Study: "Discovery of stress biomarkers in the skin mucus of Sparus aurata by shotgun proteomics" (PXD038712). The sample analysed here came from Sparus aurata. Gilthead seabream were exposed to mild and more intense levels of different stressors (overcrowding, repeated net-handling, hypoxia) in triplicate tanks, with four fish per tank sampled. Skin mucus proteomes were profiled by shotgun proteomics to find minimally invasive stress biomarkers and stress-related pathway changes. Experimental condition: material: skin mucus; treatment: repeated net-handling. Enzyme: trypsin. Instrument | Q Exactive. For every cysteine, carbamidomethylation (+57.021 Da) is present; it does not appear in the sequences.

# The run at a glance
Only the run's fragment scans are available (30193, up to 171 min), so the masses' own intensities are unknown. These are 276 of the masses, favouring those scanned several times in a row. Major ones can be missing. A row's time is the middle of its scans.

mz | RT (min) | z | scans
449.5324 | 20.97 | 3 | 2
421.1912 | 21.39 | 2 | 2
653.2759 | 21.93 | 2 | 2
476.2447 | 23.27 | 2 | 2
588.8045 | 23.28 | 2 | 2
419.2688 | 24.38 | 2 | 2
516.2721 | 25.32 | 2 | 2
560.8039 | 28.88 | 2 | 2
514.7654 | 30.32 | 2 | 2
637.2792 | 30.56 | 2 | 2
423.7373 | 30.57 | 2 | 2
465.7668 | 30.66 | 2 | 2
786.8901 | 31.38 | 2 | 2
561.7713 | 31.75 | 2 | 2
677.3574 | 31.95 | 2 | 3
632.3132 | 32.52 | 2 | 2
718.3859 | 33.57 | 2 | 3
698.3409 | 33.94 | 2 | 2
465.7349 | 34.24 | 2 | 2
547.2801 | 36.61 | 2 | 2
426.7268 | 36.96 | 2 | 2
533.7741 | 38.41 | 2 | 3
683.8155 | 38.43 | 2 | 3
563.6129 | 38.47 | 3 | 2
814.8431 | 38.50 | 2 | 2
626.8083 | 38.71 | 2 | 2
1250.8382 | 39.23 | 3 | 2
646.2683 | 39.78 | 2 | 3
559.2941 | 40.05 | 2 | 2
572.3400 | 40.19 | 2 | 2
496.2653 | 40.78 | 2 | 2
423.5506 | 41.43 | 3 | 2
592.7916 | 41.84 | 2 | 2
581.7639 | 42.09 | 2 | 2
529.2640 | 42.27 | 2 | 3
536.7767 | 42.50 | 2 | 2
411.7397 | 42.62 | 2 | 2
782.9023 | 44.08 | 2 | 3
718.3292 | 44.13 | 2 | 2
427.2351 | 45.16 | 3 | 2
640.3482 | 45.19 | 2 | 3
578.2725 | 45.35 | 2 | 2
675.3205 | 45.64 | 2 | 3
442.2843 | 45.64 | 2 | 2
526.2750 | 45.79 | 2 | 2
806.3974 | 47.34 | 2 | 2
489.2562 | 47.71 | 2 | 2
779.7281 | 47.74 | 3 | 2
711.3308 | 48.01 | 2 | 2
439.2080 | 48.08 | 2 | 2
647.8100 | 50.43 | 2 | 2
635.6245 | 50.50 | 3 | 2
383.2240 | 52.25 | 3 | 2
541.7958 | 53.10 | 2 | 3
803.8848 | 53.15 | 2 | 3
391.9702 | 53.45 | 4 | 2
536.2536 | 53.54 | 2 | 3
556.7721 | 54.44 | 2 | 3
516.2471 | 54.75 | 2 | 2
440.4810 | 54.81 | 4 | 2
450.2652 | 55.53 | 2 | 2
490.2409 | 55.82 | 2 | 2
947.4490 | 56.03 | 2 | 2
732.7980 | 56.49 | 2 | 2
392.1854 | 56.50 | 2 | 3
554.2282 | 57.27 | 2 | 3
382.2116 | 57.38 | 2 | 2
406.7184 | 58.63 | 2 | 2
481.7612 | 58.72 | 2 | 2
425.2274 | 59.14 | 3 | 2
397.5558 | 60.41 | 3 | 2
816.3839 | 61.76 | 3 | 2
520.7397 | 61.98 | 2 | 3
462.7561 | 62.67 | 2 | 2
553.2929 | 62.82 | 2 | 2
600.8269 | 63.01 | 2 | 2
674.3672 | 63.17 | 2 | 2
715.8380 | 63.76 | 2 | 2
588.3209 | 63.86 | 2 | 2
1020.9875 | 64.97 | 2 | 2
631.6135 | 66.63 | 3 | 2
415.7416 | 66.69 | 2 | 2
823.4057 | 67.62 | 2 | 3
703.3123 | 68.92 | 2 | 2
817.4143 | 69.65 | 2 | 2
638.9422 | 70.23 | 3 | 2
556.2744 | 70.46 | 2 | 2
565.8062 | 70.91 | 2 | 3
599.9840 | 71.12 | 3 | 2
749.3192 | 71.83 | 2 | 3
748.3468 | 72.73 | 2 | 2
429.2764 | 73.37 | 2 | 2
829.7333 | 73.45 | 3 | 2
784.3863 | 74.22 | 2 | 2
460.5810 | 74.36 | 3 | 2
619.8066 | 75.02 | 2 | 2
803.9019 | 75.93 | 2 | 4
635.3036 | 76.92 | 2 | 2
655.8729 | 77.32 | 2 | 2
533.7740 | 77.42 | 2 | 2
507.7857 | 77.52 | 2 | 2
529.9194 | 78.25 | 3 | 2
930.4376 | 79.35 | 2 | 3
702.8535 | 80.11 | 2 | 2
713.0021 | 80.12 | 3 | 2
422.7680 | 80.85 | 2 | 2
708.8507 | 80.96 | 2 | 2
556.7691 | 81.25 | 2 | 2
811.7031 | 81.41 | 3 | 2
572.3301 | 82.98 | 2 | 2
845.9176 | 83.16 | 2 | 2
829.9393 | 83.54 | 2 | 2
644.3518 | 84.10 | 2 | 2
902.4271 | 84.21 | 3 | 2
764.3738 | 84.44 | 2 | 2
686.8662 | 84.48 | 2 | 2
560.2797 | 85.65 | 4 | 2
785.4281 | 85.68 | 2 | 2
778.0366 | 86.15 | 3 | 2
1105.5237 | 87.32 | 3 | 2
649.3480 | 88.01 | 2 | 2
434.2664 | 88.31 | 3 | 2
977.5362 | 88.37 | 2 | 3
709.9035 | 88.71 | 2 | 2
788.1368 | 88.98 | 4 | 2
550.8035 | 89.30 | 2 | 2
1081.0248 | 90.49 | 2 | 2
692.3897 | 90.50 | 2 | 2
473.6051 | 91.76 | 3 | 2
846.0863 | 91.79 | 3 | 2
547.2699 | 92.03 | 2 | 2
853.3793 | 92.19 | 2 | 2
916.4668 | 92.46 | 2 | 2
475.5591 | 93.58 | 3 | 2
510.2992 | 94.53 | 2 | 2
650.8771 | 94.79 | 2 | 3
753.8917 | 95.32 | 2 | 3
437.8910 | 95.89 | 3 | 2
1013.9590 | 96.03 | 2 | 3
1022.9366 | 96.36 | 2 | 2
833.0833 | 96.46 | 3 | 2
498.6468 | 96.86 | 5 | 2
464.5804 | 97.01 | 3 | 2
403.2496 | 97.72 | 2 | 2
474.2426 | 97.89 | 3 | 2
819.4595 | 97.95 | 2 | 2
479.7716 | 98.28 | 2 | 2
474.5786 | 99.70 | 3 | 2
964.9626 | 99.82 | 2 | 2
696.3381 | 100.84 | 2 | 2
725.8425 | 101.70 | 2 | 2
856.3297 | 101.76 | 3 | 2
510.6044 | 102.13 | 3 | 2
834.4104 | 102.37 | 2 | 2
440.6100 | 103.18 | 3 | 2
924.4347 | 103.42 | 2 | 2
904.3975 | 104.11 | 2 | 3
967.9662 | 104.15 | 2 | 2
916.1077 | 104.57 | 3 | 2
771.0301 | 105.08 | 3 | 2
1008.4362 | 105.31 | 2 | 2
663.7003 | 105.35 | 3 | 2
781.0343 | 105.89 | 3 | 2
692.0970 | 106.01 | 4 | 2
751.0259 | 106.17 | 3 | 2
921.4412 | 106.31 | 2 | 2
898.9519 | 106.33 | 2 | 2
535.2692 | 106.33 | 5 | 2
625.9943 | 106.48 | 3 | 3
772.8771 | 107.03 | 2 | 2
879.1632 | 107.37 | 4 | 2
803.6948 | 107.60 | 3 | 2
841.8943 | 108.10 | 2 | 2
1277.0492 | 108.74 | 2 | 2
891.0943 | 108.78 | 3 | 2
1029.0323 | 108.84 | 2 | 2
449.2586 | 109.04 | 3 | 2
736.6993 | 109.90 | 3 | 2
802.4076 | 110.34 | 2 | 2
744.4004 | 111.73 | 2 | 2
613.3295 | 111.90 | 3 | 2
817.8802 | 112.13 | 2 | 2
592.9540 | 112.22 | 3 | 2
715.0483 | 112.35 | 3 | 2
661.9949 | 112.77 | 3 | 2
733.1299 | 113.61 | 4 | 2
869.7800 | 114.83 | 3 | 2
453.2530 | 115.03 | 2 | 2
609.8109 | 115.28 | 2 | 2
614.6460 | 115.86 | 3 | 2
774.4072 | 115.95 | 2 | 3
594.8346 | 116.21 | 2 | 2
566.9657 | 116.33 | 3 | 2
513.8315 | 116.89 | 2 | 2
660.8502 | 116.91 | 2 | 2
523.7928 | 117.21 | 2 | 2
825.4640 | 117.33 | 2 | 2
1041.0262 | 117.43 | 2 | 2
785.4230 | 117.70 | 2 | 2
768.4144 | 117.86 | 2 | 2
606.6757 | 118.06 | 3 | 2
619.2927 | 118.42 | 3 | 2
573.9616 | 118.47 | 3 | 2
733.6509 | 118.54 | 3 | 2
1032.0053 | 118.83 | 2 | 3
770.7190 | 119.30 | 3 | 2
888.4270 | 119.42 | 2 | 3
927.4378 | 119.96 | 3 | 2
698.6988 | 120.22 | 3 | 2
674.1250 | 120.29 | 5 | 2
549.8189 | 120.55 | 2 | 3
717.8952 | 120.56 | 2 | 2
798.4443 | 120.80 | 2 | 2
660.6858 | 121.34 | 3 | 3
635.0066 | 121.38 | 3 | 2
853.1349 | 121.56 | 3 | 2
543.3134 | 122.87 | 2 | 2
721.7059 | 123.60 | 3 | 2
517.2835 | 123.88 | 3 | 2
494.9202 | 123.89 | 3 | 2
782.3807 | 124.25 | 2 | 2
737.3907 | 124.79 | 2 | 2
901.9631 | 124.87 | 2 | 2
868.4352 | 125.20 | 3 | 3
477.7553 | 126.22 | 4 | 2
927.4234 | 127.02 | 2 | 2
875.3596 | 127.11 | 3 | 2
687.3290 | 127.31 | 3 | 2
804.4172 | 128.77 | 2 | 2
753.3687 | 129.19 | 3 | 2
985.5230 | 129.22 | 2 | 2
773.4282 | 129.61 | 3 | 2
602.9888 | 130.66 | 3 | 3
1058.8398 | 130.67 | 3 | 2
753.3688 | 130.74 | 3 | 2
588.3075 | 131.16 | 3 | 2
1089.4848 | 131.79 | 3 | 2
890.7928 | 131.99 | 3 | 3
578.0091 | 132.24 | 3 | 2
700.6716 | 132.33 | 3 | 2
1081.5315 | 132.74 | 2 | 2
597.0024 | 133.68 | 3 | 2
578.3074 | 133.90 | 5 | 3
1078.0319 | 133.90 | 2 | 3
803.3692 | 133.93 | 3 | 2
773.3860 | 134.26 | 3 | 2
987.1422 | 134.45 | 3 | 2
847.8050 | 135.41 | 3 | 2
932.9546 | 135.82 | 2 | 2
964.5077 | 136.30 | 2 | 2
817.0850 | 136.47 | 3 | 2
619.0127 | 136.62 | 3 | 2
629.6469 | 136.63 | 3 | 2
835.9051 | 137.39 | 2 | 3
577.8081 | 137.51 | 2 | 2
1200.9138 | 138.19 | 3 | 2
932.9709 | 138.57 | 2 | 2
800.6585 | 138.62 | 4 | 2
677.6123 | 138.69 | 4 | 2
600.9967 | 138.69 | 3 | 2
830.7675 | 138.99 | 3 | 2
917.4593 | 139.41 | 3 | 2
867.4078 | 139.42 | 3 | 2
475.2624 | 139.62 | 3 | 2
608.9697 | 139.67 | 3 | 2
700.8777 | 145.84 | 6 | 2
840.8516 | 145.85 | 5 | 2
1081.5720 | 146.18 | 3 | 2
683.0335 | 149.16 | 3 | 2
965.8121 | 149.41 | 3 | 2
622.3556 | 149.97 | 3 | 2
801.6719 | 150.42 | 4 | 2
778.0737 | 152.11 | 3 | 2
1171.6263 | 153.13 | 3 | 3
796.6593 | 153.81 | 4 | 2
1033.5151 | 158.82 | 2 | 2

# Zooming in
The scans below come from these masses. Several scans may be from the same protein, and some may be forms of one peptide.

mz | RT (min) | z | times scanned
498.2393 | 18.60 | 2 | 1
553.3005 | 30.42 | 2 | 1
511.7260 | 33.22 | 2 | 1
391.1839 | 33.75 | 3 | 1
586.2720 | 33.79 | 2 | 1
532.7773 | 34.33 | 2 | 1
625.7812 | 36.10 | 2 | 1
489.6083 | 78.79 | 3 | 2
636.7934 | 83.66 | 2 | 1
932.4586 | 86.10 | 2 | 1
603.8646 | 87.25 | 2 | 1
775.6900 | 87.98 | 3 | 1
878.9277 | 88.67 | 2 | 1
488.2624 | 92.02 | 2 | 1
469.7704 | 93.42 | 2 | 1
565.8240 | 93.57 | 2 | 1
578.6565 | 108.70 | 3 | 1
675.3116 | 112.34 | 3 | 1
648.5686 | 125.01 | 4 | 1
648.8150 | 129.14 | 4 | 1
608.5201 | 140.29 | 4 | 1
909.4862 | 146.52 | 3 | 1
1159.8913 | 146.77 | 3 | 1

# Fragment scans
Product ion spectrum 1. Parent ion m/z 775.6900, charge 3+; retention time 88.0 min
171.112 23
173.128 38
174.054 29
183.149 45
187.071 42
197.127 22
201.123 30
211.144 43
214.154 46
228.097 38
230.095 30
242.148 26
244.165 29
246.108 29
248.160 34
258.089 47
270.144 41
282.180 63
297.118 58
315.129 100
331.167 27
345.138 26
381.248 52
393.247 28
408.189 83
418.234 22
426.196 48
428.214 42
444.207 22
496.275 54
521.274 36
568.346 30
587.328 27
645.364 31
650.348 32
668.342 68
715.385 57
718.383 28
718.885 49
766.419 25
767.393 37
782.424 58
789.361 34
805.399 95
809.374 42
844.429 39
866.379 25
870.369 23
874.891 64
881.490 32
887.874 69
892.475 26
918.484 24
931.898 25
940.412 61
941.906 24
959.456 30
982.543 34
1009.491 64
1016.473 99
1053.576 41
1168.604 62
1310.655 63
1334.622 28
Suggested sequence: SASSIMGNGGECQQIHFICTK
Chance of being right: 45%
Other candidates: SASSLMGNGGECQQIHFICTK (45%)
The sequence fits with Ile and with Leu.
From: Nuclear GTPase SLIP-GC-like (LOC115575308, A0A671Y207)
Peak labels (best match):
- 248.160: y2
- 408.189: y3
- 521.274: y4
- 668.342: y5
- 805.399: y6
- 918.484: y7
- 1334.622: y10
- 789.361: y13 2+
- 874.891: y15 2+
- 940.412: y16 2+
- 246.108: b3
- 866.379: y15-NH3 2+
- 931.898: y16-NH3 2+
- 228.097: b3-H2O
- 315.129: b4-H2O
- 428.214: b5-H2O

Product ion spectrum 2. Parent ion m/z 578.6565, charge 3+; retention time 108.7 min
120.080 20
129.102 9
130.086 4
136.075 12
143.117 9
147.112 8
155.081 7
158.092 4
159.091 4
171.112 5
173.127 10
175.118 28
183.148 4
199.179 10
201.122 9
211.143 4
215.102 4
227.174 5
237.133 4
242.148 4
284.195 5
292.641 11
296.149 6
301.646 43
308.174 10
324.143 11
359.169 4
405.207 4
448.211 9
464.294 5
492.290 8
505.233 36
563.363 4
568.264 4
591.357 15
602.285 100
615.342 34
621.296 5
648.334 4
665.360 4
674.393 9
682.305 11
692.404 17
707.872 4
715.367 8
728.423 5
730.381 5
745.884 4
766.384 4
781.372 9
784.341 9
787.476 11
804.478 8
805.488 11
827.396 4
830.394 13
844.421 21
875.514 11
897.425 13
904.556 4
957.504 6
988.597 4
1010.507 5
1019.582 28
Suggested sequence: LLQHVTIVDLPGTGDR
Chance of being right: 90%
Other candidates: LLQHVTLVDLPGTGDR (5%)
The sequence fits with Ile and with Leu.
From: Nuclear GTPase SLIP-GC-like (LOC115575308, A0A671Y207)
Peak labels (best match):
- 175.118: y1
- 448.211: y4
- 505.233: y5
- 602.285: y6
- 301.646: y6 2+
- 715.367: y7
- 830.394: y8
- 227.174: b2
- 492.290: b4
- 591.357: b5
- 692.404: b6
- 805.488: b7
- 904.556: b8
- 1019.582: b9
- 158.092: y1-NH3
- 292.641: y6-H2O 2+
- 745.884: y14-NH3 2+
- 674.393: b6-H2O
- 787.476: b7-H2O
- 199.179: a2
- 464.294: a4
- 563.363: a5
- 155.081: int. PG
- 173.127: int. VT-CO
- 183.148: int. LP-CO
- 201.122: int. VT
- 211.143: int. LP
- 215.102: int. VD
- 237.133: int. HV
- 242.148: int. LQ

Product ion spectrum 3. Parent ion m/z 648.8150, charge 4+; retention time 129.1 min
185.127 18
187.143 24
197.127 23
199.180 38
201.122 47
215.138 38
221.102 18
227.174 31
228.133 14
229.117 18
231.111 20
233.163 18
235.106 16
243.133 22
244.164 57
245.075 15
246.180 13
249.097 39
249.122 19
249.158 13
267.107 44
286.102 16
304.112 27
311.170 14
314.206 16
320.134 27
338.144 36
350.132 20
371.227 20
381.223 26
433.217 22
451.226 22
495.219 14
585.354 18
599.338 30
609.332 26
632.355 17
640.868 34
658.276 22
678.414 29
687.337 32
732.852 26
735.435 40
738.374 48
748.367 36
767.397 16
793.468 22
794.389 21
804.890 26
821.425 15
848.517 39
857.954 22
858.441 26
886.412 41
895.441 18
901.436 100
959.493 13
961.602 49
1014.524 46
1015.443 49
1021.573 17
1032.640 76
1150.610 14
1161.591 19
Suggested sequence: KLEIDN(deam)GDELTSDFLYEEVHPK
Chance of being right: 95%
Other candidates: none in contention
From: Twinfilin-1 (TWF1, A0A671YCK4)
Peak labels:
- 244.164: y2
- 381.223: y3
- 609.332: y5
- 738.374: y6
- 901.436: y7
- 451.226: y7 2+
- 1014.524: y8
- 1161.591: y9
- 732.852: y12 2+
- 371.227: b3
- 599.338: b5
- 886.412: b8
- 1015.443: b9
- 286.102: int. TSD-H2O
- 304.112: int. TSD
- 350.132: int. SDF
- 495.219: int. EEVH

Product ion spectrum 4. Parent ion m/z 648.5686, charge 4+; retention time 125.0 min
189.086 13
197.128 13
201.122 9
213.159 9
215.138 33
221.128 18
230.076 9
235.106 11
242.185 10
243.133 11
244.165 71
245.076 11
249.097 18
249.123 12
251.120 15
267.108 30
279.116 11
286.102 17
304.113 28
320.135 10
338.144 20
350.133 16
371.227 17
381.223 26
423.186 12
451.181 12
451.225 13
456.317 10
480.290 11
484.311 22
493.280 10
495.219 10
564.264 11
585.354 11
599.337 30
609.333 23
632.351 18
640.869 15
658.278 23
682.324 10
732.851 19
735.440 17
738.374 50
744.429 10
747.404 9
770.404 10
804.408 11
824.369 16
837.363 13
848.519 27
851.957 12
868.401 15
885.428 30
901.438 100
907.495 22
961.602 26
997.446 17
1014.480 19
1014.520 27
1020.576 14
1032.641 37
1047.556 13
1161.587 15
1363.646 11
Compared with scan 3, this peptide measures about 0.99 Da lighter. Recurring here: scan 3's y3, y5, y6, y7, y7 2+, y8, y9 and y12 2+. Moved by the same mass: that scan's b8 to 885.428.
Suggested sequence: KLEIDNGDELTSDFLYEEVHPK
Chance of being right: 99%
Other candidates: none in contention
From: Twinfilin-1 (TWF1, A0A671YCK4)
Peak labels:
- 244.165: y2
- 381.223: y3
- 480.290: y4
- 609.333: y5
- 738.374: y6
- 901.438: y7
- 451.225: y7 2+
- 1014.520: y8
- 1161.587: y9
- 1363.646: y11
- 682.324: y11 2+
- 732.851: y12 2+
- 242.185: b2
- 371.227: b3
- 484.311: b4
- 599.337: b5
- 770.404: b7
- 885.428: b8
- 868.401: b8-NH3
- 997.446: b9-NH3
- 456.317: a4
- 189.086: int. TS
- 197.128: int. LT-H2O
- 215.138: int. LT
- 230.076: int. DN
- 243.133: int. LE
- 245.076: int. DE
- 286.102: int. TSD-H2O
- 304.113: int. TSD
- 350.133: int. SDF
- 451.181: int. TSDF
- 495.219: int. EEVH

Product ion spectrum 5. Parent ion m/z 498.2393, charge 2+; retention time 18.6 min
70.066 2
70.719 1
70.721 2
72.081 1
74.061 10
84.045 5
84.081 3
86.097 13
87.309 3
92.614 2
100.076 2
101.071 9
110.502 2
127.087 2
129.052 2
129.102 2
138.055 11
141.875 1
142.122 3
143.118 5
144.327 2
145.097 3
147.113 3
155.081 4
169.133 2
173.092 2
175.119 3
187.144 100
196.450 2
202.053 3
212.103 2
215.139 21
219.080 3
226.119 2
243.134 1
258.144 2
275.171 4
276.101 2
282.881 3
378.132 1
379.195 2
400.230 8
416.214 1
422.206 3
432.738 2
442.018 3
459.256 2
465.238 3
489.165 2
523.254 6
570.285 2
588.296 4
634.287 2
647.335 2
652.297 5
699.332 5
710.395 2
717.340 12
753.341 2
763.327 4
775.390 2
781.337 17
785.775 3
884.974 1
Suggested sequence: TLEETM(ox)QK
Chance of being right: 99%
Other candidates: none in contention
From: Nuclear GTPase SLIP-GC-like (LOC115575308, A0A671Y207)
Peak labels:
- 147.113: y1
- 275.171: y2
- 422.206: y3
- 523.254: y4
- 652.297: y5
- 781.337: y6
- 215.139: b2
- 129.102: y1-H2O
- 258.144: y2-NH3
- 459.256: y4-CH4SO
- 588.296: y5-CH4SO
- 634.287: y5-H2O
- 717.340: y6-CH4SO
- 763.327: y6-H2O
- 74.061: a1
- 187.144: a2
- 243.134: int. LE
- 276.101: int. M(ox)Q
- 378.132: int. ETM(ox)
- 84.045: imm. E-H2O
- 84.081: imm. K-NH3
- 86.097: imm. L/I
- 101.071: imm. Q

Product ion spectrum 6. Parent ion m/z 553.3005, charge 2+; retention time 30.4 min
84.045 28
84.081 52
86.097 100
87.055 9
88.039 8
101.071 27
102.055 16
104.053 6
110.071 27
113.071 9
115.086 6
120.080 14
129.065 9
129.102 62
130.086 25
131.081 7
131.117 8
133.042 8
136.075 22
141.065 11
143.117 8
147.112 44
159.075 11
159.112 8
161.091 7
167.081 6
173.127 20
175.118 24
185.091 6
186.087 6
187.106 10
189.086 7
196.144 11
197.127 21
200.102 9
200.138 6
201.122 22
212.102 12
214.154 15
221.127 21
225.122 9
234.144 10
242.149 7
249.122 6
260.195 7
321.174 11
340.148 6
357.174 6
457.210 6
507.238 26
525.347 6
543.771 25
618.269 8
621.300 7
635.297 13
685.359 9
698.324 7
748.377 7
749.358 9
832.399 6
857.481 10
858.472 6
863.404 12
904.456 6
Suggested sequence: KLDLQGESSK picked at isotope +1
Chance of being right: 99%
Other candidates: none in contention
From: Nuclear GTPase SLIP-GC-like (LOC115575308, A0A671Y207)
Peak labels:
- 147.112: y1
- 234.144: y2
- 321.174: y3
- 507.238: y5
- 635.297: y6
- 748.377: y7
- 863.404: y8
- 129.102: y1-H2O
- 130.086: y1-NH3
- 618.269: y6-NH3
- 357.174: int. DLQ
- 84.045: imm. E-H2O
- 84.081: imm. K-NH3
- 86.097: imm. L/I
- 88.039: imm. D
- 101.071: imm. Q
- 102.055: imm. E

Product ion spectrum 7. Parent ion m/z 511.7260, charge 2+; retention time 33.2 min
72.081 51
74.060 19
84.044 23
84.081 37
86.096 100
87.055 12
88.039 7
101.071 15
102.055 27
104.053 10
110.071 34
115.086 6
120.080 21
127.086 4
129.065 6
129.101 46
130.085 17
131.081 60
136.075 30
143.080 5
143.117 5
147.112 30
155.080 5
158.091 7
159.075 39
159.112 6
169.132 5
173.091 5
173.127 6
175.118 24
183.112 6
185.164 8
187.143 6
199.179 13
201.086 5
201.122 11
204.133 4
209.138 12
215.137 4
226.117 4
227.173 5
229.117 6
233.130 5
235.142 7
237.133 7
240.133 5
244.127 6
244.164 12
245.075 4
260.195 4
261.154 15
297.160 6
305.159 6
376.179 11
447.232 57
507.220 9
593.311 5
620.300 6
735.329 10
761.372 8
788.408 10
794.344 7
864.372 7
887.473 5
Suggested sequence: SAEDLMDNK
Chance of being right: 99%
Other candidates: none in contention
From: Nuclear GTPase SLIP-GC-like (LOC115575308, A0A671Y207)
Peak labels:
- 147.112: y1
- 261.154: y2
- 376.179: y3
- 507.220: y4
- 620.300: y5
- 735.329: y6
- 864.372: y7
- 159.075: b2
- 129.101: y1-H2O
- 130.085: y1-NH3
- 244.127: y2-NH3
- 131.081: a2
- 84.044: imm. E-H2O
- 84.081: imm. K-NH3
- 86.096: imm. L/I
- 87.055: imm. N
- 88.039: imm. D
- 102.055: imm. E
- 104.053: imm. M

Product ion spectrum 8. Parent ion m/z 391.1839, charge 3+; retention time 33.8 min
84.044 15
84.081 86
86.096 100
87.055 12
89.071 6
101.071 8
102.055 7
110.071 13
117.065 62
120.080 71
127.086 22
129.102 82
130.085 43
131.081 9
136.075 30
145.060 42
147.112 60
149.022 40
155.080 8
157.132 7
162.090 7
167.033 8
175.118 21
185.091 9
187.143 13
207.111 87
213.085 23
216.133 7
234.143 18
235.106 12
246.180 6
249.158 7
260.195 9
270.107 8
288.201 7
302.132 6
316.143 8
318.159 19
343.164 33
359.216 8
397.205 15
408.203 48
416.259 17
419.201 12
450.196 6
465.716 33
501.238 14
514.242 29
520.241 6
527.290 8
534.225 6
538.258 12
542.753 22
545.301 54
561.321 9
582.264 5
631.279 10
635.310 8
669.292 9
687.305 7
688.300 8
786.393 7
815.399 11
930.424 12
Suggested sequence: SGPDFRDYSK
Chance of being right: 99%
Other candidates: none in contention
From: Keratin 18a, tandem duplicate 1 (LOC115585319, A0A671U6B7) (or a close relative)
Peak labels:
- 147.112: y1
- 234.143: y2
- 397.205: y3
- 815.399: y6
- 408.203: y6 2+
- 930.424: y7
- 465.716: y7 2+
- 514.242: y8 2+
- 343.164: y8 3+
- 542.753: y9 2+
- 145.060: b2
- 129.102: y1-H2O
- 130.085: y1-NH3
- 216.133: y2-H2O
- 117.065: a2
- 270.107: int. GPD
- 419.201: int. DFR
- 534.225: int. DFRD
- 582.264: int. FRDY
- 631.279: int. PDFRD
- 84.081: imm. K-NH3
- 120.080: imm. F
- 136.075: imm. Y

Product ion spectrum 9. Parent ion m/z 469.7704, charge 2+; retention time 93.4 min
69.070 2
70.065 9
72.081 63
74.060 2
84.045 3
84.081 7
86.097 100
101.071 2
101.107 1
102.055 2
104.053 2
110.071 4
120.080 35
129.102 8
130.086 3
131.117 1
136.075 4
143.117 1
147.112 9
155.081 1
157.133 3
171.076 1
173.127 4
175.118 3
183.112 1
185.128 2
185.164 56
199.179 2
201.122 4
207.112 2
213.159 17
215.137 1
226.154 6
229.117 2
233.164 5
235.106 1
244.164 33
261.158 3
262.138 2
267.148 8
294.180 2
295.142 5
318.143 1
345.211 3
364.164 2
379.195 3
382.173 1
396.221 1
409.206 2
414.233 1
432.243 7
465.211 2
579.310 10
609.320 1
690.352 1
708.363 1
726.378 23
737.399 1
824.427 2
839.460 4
Suggested sequence: VLFFSTPK
Chance of being right: 99%
Other candidates: none in contention
From: 26S proteasome non-ATPase regulatory subunit 8 (PSMD8, A0A671XM59)
Peak labels:
- 147.112: y1
- 244.164: y2
- 345.211: y3
- 432.243: y4
- 579.310: y5
- 726.378: y6
- 839.460: y7
- 213.159: b2
- 129.102: y1-H2O
- 130.086: y1-NH3
- 226.154: y2-H2O
- 414.233: y4-H2O
- 708.363: y6-H2O
- 185.164: a2
- 207.112: int. FS-CO
- 233.164: int. LF-CO
- 235.106: int. FS
- 261.158: int. LF
- 267.148: int. FF-CO
- 295.142: int. FF
- 364.164: int. FFS-H2O
- 382.173: int. FFS
- 70.065: imm. P
- 72.081: imm. V
- 74.060: imm. T
- 84.081: imm. K-NH3
- 86.097: imm. L/I
- 101.107: imm. K
- 120.080: imm. F

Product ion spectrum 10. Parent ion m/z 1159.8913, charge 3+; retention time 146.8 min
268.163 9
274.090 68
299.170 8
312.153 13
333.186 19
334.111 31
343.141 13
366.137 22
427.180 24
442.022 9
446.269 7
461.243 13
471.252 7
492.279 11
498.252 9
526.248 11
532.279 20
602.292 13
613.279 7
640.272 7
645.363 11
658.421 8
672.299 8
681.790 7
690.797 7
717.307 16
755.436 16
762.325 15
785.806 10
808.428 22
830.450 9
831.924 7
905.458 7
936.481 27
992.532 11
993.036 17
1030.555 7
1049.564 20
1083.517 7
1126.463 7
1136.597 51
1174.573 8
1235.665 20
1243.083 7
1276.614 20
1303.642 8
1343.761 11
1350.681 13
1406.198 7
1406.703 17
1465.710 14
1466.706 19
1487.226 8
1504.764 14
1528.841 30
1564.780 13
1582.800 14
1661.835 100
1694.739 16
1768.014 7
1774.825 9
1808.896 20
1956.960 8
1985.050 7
Suggested sequence: ATIANMCPEYGATAAFFPVDDVSIQYLAQTGR
Chance of being right: 99%
Other candidates: none in contention
From: Cytoplasmic aconitate hydratase (ACO1, A0A671UBX0)
Peak labels:
- 333.186: y3
- 461.243: y4
- 532.279: y5
- 645.363: y6
- 808.428: y7
- 936.481: y8
- 1049.564: y9
- 1136.597: y10
- 1235.665: y11
- 1350.681: y12
- 1465.710: y13
- 1564.780: y14
- 1661.835: y15
- 1808.896: y16
- 471.252: b5
- 602.292: b6
- 762.325: b7
- 268.163: b3-H2O
- 299.170: int. IAN
- 312.153: int. PVD
- 427.180: int. PVDD
- 526.248: int. PVDDV
- 613.279: int. PVDDVS
- 1466.706: y13 iso1

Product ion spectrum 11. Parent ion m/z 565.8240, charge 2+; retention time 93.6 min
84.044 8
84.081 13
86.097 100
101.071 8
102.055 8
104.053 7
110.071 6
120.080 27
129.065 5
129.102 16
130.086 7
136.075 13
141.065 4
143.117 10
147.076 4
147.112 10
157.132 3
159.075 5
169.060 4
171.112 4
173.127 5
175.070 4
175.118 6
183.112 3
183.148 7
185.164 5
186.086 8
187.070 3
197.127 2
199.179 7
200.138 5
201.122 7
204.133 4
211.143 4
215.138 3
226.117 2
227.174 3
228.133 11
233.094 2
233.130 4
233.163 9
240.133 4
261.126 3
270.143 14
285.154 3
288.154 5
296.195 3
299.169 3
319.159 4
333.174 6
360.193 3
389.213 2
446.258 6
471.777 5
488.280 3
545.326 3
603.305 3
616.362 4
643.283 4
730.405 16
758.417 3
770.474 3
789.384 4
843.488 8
Suggested sequence: SSLINAVIGEK
Chance of being right: 99%
Other candidates: none in contention
From: Nuclear GTPase SLIP-GC-like (LOC115575308, A0A671Y207)
Peak labels:
- 147.112: y1
- 333.174: y3
- 446.258: y4
- 545.326: y5
- 616.362: y6
- 730.405: y7
- 843.488: y8
- 175.070: b2
- 288.154: b3
- 129.102: y1-H2O
- 130.086: y1-NH3
- 270.143: b3-H2O
- 147.076: a2
- 285.154: int. NAV
- 299.169: int. INA
- 84.044: imm. E-H2O
- 84.081: imm. K-NH3
- 86.097: imm. L/I
- 102.055: imm. E

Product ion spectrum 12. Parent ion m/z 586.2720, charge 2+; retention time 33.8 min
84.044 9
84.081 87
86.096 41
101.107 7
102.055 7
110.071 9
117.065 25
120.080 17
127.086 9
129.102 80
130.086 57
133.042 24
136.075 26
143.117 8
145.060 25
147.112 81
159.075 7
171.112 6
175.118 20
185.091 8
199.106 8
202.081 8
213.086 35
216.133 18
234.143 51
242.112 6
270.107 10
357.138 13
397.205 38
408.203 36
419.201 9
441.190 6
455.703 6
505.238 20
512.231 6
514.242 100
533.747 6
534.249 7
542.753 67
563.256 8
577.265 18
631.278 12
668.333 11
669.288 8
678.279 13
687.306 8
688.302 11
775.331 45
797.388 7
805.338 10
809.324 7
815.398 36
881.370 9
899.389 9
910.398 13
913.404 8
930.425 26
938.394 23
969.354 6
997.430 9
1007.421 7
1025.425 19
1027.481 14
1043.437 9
The same neutral mass as scan 8, at another charge and at about the same time. Recurring here: scan 8's y1, y2, y3, y6, y6 2+, y7, y8 2+ and y9 2+.
Suggested sequence: SGPDFRDYSK
Chance of being right: 99%
Other candidates: none in contention
From: Keratin 18a, tandem duplicate 1 (LOC115585319, A0A671U6B7) (or a close relative)
Peak labels:
- 147.112: y1
- 234.143: y2
- 397.205: y3
- 512.231: y4
- 668.333: y5
- 815.398: y6
- 408.203: y6 2+
- 930.425: y7
- 1027.481: y8
- 514.242: y8 2+
- 542.753: y9 2+
- 145.060: b2
- 242.112: b3
- 357.138: b4
- 775.331: b7
- 938.394: b8
- 1025.425: b9
- 129.102: y1-H2O
- 130.086: y1-NH3
- 216.133: y2-H2O
- 797.388: y6-H2O
- 913.404: y7-NH3
- 505.238: y8-H2O 2+
- 533.747: y9-H2O 2+
- 1007.421: b9-H2O
- 117.065: a2
- 910.398: a8
- 997.430: a9
- 577.265: parent-H2O 2+
- 185.091: int. PD-CO
- 213.086: int. PD
- 270.107: int. GPD
- 419.201: int. DFR
- 631.278: int. PDFRD
- 84.081: imm. K-NH3
- 101.107: imm. K
- 120.080: imm. F
- 136.075: imm. Y
- 534.249: y9-H2O 2+ iso1

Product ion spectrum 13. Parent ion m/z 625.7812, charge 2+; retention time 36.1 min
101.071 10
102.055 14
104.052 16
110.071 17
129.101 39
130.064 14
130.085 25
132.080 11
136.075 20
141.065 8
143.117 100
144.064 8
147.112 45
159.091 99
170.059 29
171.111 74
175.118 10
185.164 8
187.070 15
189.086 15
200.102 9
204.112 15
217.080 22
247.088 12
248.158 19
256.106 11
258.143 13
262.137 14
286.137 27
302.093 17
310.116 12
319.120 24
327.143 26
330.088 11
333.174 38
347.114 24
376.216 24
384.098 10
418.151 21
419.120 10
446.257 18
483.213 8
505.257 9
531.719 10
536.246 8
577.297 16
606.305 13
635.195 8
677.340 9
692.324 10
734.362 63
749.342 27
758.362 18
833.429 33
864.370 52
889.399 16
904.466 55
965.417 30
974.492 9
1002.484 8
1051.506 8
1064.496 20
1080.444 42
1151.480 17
Suggested sequence: VADTN(deam)GDMIADK
Chance of being right: 99%
Other candidates: none in contention
From: Calumenin a (CALU, A0A671UDV4)
Peak labels:
- 147.112: y1
- 262.137: y2
- 333.174: y3
- 446.257: y4
- 577.297: y5
- 692.324: y6
- 749.342: y7
- 864.370: y8
- 965.417: y9
- 483.213: y9 2+
- 1080.444: y10
- 1151.480: y11
- 171.111: b2
- 286.137: b3
- 129.101: y1-H2O
- 130.085: y1-NH3
- 531.719: y10-H2O 2+
- 143.117: a2
- 258.143: a3
- 187.070: int. AD
- 189.086: int. DT-CO
- 217.080: int. DT
- 419.120: int. N(deam)GDM
- 104.052: imm. M

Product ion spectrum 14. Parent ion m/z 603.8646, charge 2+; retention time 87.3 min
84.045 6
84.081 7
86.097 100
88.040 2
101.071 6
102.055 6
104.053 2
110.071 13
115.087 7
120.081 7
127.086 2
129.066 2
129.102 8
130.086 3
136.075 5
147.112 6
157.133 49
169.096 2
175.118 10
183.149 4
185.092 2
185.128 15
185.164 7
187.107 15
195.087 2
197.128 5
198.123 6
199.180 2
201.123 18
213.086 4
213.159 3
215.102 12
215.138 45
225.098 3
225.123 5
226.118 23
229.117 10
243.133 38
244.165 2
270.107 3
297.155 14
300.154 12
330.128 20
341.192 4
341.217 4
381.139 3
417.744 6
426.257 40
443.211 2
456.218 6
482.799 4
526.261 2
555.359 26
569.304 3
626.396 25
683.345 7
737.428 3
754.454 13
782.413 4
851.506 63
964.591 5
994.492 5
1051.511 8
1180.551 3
Suggested sequence: EILPQAPIAVR
Chance of being right: 99%
Other candidates: none in contention
From: Enoyl CoA hydratase domain containing 2 (ECHDC2, A0A671VB09)
Peak labels:
- 175.118: y1
- 555.359: y5
- 626.396: y6
- 754.454: y7
- 851.506: y8
- 426.257: y8 2+
- 964.591: y9
- 482.799: y9 2+
- 243.133: b2
- 737.428: y7-NH3
- 417.744: y8-NH3 2+
- 225.123: b2-H2O
- 102.055: a1
- 215.138: a2
- 169.096: int. AP
- 198.123: int. PQ-CO
- 226.118: int. PQ
- 297.155: int. PQA
- 84.045: imm. E-H2O
- 86.097: imm. L/I
- 101.071: imm. Q
Probably co-isolated: AIDVDIEGPDVNIDGHK (3+), giving y1 147.112, b2 185.128, b3 300.154, y3 341.192, y4 456.218, y5 569.304, y6 683.345, y7 782.413, y9 994.492, y10 1051.511, y11 1180.551

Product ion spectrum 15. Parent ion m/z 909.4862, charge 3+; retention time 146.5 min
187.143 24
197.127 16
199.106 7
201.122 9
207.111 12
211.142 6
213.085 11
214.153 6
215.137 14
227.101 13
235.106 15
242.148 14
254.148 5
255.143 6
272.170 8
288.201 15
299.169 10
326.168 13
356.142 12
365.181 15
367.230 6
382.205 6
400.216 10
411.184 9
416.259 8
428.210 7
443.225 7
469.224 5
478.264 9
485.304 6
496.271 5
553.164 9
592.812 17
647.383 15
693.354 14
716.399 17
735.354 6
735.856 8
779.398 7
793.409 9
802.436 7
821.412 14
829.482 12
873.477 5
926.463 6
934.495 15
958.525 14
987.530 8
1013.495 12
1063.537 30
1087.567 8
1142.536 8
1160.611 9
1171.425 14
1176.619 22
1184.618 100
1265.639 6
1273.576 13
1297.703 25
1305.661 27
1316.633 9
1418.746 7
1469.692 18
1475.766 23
Suggested sequence: QLFALSAAAEEQGILPEELSNVIQR
Chance of being right: 90%
Other candidates: none in contention
From: Guanine nucleotide-binding protein G(i) subunit alpha-2 (GNAI2, A0A671VXJ6)
Peak labels:
- 416.259: y3
- 716.399: y6
- 829.482: y7
- 958.525: y8
- 1087.567: y9
- 1184.618: y10
- 592.812: y10 2+
- 1297.703: y11
- 242.148: b2
- 802.436: b8
- 873.477: b9
- 1316.633: b13
- 1160.611: y22-H2O 2+
- 443.225: b4-NH3
- 214.153: a2
- 299.169: int. QGI
- 356.142: int. PEE
- 428.210: int. EQGI
- 469.224: int. LPEE

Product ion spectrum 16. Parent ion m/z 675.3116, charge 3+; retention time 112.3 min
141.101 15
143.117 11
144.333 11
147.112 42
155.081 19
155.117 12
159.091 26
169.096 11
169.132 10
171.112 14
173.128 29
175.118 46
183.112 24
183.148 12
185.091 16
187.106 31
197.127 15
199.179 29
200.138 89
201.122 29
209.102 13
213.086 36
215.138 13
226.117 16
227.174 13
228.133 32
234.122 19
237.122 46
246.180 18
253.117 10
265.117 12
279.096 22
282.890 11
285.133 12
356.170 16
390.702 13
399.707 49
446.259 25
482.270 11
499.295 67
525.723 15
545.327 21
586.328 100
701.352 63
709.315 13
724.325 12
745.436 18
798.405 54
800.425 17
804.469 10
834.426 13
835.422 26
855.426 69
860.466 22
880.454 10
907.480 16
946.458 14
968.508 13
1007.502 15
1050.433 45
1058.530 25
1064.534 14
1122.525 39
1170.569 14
Suggested sequence: QEFTAFLHPEDHEHMR
Chance of being right: 80%
Other candidates: none in contention
From: Calumenin a (CALU, A0A671UDV4), if the peptide is right
Peak labels:
- 175.118: y1
- 709.315: y5
- 1050.433: y8
- 525.723: y8 2+
- 724.325: b6

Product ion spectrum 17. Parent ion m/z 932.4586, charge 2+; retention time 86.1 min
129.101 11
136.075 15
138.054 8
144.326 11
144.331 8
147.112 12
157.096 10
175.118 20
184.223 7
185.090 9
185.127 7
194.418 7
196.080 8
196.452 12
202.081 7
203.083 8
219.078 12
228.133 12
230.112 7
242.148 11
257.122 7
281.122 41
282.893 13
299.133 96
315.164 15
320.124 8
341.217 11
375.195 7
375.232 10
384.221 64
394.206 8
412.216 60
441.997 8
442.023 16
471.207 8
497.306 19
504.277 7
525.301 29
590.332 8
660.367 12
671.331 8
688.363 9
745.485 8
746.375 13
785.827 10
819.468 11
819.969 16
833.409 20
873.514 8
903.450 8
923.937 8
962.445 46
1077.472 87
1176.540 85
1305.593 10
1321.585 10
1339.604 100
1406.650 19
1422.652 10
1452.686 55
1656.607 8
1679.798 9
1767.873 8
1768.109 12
Suggested sequence: PSNILYVDESGNAESIR
Chance of being right: 99%
Other candidates: none in contention
From: Ribosomal protein S6 kinase (RPS6KA3, A0A671X2C1)
Peak labels:
- 175.118: y1
- 375.232: y3
- 504.277: y4
- 746.375: y7
- 833.409: y8
- 962.445: y9
- 1077.472: y10
- 1176.540: y11
- 1339.604: y12
- 1452.686: y13
- 1679.798: y15
- 185.090: b2
- 299.133: b3
- 412.216: b4
- 525.301: b5
- 688.363: b6
- 1321.585: y12-H2O
- 281.122: b3-H2O
- 394.206: b4-H2O
- 671.331: b6-NH3
- 157.096: a2
- 384.221: a4
- 497.306: a5
- 660.367: a6
- 923.937: parent-NH3 2+
- 202.081: int. SN
- 228.133: int. NI
- 315.164: int. SNI
- 341.217: int. NIL
- 136.075: imm. Y

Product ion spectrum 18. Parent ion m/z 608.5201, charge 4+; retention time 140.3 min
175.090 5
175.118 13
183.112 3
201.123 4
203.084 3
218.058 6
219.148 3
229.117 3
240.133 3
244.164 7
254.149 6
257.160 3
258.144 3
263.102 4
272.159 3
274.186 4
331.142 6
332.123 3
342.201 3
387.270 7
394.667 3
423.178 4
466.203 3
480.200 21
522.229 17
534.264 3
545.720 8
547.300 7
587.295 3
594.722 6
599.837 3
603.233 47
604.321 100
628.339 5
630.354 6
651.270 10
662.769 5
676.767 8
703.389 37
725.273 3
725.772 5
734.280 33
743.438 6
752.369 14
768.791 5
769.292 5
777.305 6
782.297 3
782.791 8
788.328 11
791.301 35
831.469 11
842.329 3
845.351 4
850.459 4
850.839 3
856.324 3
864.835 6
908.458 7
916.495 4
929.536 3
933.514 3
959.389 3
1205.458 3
Suggested sequence: RYSDEHGNMDFDNFVGCLVR
Chance of being right: 99%
Other candidates: none in contention
From: Calpain small subunit 1-like (LOC115569860, A0A671TVS1)
Peak labels:
- 175.118: y1
- 274.186: y2
- 387.270: y3
- 547.300: y4
- 604.321: y5
- 703.389: y6
- 850.459: y7
- 522.229: b4
- 651.270: b5
- 788.328: b6
- 394.667: b6 2+
- 845.351: b7
- 423.178: b7 2+
- 959.389: b8
- 480.200: b8 2+
- 545.720: b9 2+
- 1205.458: b10
- 603.233: b10 2+
- 676.767: b11 2+
- 734.280: b12 2+
- 791.301: b13 2+
- 864.835: b14 2+
- 257.160: y2-NH3
- 587.295: y5-NH3
- 594.722: b10-NH3 2+
- 725.273: b12-H2O 2+
- 725.772: b12-NH3 2+
- 782.297: b13-H2O 2+
- 782.791: b13-NH3 2+
- 856.324: b14-NH3 2+
- 218.058: int. GC
- 263.102: int. DF
- 331.142: int. GCL

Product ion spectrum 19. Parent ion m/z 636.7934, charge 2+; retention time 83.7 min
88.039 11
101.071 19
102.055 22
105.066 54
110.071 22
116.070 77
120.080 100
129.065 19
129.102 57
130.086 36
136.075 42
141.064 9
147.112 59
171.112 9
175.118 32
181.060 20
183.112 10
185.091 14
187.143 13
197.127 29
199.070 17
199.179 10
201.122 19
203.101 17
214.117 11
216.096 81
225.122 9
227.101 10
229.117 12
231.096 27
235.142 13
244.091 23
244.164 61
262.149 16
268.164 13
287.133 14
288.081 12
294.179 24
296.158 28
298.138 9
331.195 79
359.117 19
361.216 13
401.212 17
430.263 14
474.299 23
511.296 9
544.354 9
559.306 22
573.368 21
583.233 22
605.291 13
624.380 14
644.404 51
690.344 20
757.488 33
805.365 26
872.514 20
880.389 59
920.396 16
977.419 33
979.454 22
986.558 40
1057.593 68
Suggested sequence: (pyro)-QLAGDDMEVSPK
Chance of being right: 99%
Other candidates: none in contention
From: Calpain small subunit 1-like (LOC115569860, A0A671TVS1)
Peak labels:
- 147.112: y1
- 244.164: y2
- 331.195: y3
- 430.263: y4
- 559.306: y5
- 690.344: y6
- 805.365: y7
- 920.396: y8
- 977.419: y9
- 225.122: b2
- 296.158: b3
- 583.233: b6
- 129.102: y1-H2O
- 130.086: y1-NH3
- 197.127: a2
- 268.164: a3
- 244.091: int. AGD
- 288.081: int. GDD
- 359.117: int. AGDD
- 88.039: imm. D
- 101.071: imm. Q
- 102.055: imm. E

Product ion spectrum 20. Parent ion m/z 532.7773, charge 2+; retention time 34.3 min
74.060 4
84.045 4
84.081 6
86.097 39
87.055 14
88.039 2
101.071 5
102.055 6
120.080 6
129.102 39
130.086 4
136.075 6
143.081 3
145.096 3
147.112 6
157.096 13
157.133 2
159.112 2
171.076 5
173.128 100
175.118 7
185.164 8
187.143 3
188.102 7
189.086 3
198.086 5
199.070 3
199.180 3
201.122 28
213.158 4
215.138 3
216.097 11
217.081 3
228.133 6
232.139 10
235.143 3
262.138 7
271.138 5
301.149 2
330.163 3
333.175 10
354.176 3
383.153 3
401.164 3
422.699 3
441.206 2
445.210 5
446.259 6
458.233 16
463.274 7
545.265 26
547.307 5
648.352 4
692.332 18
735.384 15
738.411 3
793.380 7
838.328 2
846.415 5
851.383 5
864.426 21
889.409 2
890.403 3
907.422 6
Suggested sequence: SLESTTLADK
Chance of being right: 99%
Other candidates: none in contention
From: Cysteine and glycine-rich protein 1 (CSRP1, A0A671WEY6)
Peak labels:
- 147.112: y1
- 262.138: y2
- 333.175: y3
- 446.259: y4
- 547.307: y5
- 648.352: y6
- 735.384: y7
- 864.426: y8
- 201.122: b2
- 330.163: b3
- 129.102: y1-H2O
- 130.086: y1-NH3
- 846.415: y8-H2O
- 173.128: a2
- 171.076: int. ST-H2O
- 187.143: int. TL-CO
- 189.086: int. ST
- 199.070: int. ES-H2O
- 215.138: int. TL
- 217.081: int. ES
- 74.060: imm. T
- 84.045: imm. E-H2O
- 84.081: imm. K-NH3
- 86.097: imm. L/I
- 88.039: imm. D
- 102.055: imm. E
Probably co-isolated: GVNTFSPEGR (2+), giving b2 157.096, y1 175.118, y2 232.139, b3 271.138, y4 458.233, y5 545.265, y6 692.332, y7 793.380, y8 907.422

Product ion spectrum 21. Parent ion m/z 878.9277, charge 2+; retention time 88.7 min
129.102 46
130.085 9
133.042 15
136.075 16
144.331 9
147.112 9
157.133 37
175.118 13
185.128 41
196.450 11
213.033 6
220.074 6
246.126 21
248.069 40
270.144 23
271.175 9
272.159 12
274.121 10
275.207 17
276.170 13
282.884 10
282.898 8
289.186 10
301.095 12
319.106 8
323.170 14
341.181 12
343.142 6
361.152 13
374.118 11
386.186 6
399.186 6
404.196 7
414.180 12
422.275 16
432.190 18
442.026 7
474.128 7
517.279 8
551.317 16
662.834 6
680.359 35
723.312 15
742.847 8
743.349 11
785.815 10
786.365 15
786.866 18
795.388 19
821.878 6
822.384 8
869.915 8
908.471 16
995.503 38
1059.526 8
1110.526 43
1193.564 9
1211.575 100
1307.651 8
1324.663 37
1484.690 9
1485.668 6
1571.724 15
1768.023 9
Suggested sequence: ALSCPGQPSNCVTIPR
Chance of being right: 65%
Other candidates: none in contention
From: Mothers against decapentaplegic homolog (SMAD1, A0A671UUI0), if the peptide is right
Peak labels:
- 175.118: y1
- 743.349: y13 2+
- 786.866: y14 2+
- 185.128: b2
- 272.159: b3
- 432.190: b4
- 1485.668: b14
- 1211.575: y11-NH3
- 1307.651: y12-H2O
- 414.180: b4-H2O
- 157.133: a2
- 404.196: a4
- 869.915: parent-H2O 2+
- 343.142: int. LSC-H2O
- 361.152: int. LSC
- 133.042: imm. C(cam)

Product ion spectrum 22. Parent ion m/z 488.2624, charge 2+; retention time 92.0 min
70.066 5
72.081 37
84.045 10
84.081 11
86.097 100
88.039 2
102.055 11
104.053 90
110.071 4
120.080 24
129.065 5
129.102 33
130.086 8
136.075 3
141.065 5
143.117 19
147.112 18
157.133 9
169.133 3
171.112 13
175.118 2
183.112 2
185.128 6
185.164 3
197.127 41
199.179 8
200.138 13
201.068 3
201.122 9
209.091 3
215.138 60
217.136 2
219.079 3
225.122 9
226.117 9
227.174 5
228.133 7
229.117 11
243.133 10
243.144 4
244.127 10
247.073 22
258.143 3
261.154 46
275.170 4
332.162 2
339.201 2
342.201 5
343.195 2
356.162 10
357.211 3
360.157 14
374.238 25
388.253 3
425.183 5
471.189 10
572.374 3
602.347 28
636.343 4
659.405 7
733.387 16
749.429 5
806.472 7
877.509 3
Suggested sequence: ELMDILNK
Chance of being right: 99%
Other candidates: none in contention
From: Calpain small subunit 1-like (LOC115569860, A0A671TVS1)
Peak labels:
- 147.112: y1
- 261.154: y2
- 374.238: y3
- 602.347: y5
- 733.387: y6
- 243.133: b2
- 129.102: y1-H2O
- 130.086: y1-NH3
- 243.144: y2-H2O
- 244.127: y2-NH3
- 357.211: y3-NH3
- 225.122: b2-H2O
- 356.162: b3-H2O
- 471.189: b4-H2O
- 102.055: a1
- 215.138: a2
- 199.179: int. IL-CO
- 200.138: int. LN-CO
- 201.122: int. DI-CO
- 219.079: int. MD-CO
- 227.174: int. IL
- 228.133: int. LN
- 229.117: int. DI
- 247.073: int. MD
- 342.201: int. DIL
- 360.157: int. LMD
- 84.045: imm. E-H2O
- 84.081: imm. K-NH3
- 86.097: imm. L/I
- 88.039: imm. D
- 104.053: imm. M
Probably co-isolated: VAFSALLQK (2+), giving b2 171.112, y2 275.170, y3 388.253, y5 572.374, y6 659.405, y7 806.472, y8 877.509

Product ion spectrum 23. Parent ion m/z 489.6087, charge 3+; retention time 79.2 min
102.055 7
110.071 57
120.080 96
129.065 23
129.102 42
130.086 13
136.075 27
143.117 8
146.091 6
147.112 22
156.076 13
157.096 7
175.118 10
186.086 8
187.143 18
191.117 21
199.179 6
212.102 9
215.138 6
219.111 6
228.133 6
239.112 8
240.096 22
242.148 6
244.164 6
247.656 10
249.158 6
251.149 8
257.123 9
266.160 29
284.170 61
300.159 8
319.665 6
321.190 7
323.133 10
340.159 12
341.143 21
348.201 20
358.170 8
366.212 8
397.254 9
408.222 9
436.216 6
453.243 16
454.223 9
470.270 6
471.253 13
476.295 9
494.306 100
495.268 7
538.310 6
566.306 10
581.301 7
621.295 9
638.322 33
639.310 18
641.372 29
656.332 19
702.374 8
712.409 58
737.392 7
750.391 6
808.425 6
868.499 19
Suggested sequence: QQTLQGVAFPLHK
Chance of being right: 99%
Other candidates: none in contention
From: Twinfilin-1 (TWF1, A0A671YCK4)
Peak labels:
- 147.112: y1
- 284.170: y2
- 397.254: y3
- 494.306: y4
- 247.656: y4 2+
- 641.372: y5
- 321.190: y5 2+
- 712.409: y6
- 868.499: y8
- 257.123: b2
- 358.170: b3
- 471.253: b4
- 656.332: b6
- 129.102: y1-H2O
- 130.086: y1-NH3
- 266.160: y2-H2O
- 476.295: y4-H2O
- 239.112: b2-H2O
- 240.096: b2-NH3
- 340.159: b3-H2O
- 341.143: b3-NH3
- 453.243: b4-H2O
- 454.223: b4-NH3
- 581.301: b5-H2O
- 638.322: b6-H2O
- 639.310: b6-NH3
- 737.392: b7-H2O
- 808.425: b8-H2O
- 157.096: int. GV
- 186.086: int. QG
- 187.143: int. TL-CO
- 191.117: int. AF-CO
- 215.138: int. TL
- 219.111: int. AF
- 228.133: int. GVA
- 242.148: int. LQ
- 251.149: int. LH
- 348.201: int. PLH
- 495.268: int. FPLH
- 110.071: imm. H
- 120.080: imm. F

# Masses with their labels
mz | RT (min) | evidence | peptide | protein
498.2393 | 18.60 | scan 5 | TLEETM(ox)QK | Nuclear GTPase SLIP-GC-like (A0A671Y207)
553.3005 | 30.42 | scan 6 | KLDLQGESSK picked at isotope +1 | Nuclear GTPase SLIP-GC-like (A0A671Y207)
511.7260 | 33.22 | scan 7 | SAEDLMDNK | Nuclear GTPase SLIP-GC-like (A0A671Y207)
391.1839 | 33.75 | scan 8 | SGPDFRDYSK | Keratin 18a, tandem duplicate 1 (A0A671U6B7) (or a close relative)
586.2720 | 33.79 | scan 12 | SGPDFRDYSK | Keratin 18a, tandem duplicate 1 (A0A671U6B7) (or a close relative)
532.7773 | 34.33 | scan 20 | SLESTTLADK | CSRP1
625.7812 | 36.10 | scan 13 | VADTN(deam)GDMIADK | CALU
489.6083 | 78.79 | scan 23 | QQTLQGVAFPLHK | TWF1
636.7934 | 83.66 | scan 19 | (pyro)-QLAGDDMEVSPK | Calpain small subunit 1-like (A0A671TVS1)
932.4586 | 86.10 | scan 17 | PSNILYVDESGNAESIR | RPS6KA3
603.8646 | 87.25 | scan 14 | EILPQAPIAVR | ECHDC2
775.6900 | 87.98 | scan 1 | SASSIMGNGGECQQIHFICTK (I or L uncertain) | Nuclear GTPase SLIP-GC-like (A0A671Y207)
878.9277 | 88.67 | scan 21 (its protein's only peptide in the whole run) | ALSCPGQPSNCVTIPR (uncertain) | SMAD1, if the peptide is right (rests on one peptide)
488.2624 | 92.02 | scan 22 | ELMDILNK | Calpain small subunit 1-like (A0A671TVS1)
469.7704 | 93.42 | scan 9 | VLFFSTPK | PSMD8
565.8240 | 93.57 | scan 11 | SSLINAVIGEK | Nuclear GTPase SLIP-GC-like (A0A671Y207)
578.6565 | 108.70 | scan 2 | LLQHVTIVDLPGTGDR | Nuclear GTPase SLIP-GC-like (A0A671Y207)
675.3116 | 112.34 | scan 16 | QEFTAFLHPEDHEHMR (uncertain) | CALU, if the peptide is right
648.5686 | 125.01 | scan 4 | KLEIDNGDELTSDFLYEEVHPK | TWF1
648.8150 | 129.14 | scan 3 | KLEIDN(deam)GDELTSDFLYEEVHPK | TWF1
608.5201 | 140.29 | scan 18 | RYSDEHGNMDFDNFVGCLVR | Calpain small subunit 1-like (A0A671TVS1)
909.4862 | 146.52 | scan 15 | QLFALSAAAEEQGILPEELSNVIQR | GNAI2
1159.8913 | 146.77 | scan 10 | ATIANMCPEYGATAAFFPVDDVSIQYLAQTGR | ACO1

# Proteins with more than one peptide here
- Scans 1, 2, 5, 6, 7 and 11: 6 peptides of Nuclear GTPase SLIP-GC-like (LOC115575308, A0A671Y207). These scans cover residues 105-114, 188-198, 283-291, 355-370, 409-429 and 777-784 of its 836 residues.
- Scans 3, 4 and 23: 2 peptides of Twinfilin-1 (TWF1, A0A671YCK4). These scans cover residues 173-185 and 295-316 of its 350 residues.
- Scans 18, 19 and 22: 3 peptides of Calpain small subunit 1-like (LOC115569860, A0A671TVS1). These scans cover residues 259-278 and 368-387 of its 420 residues.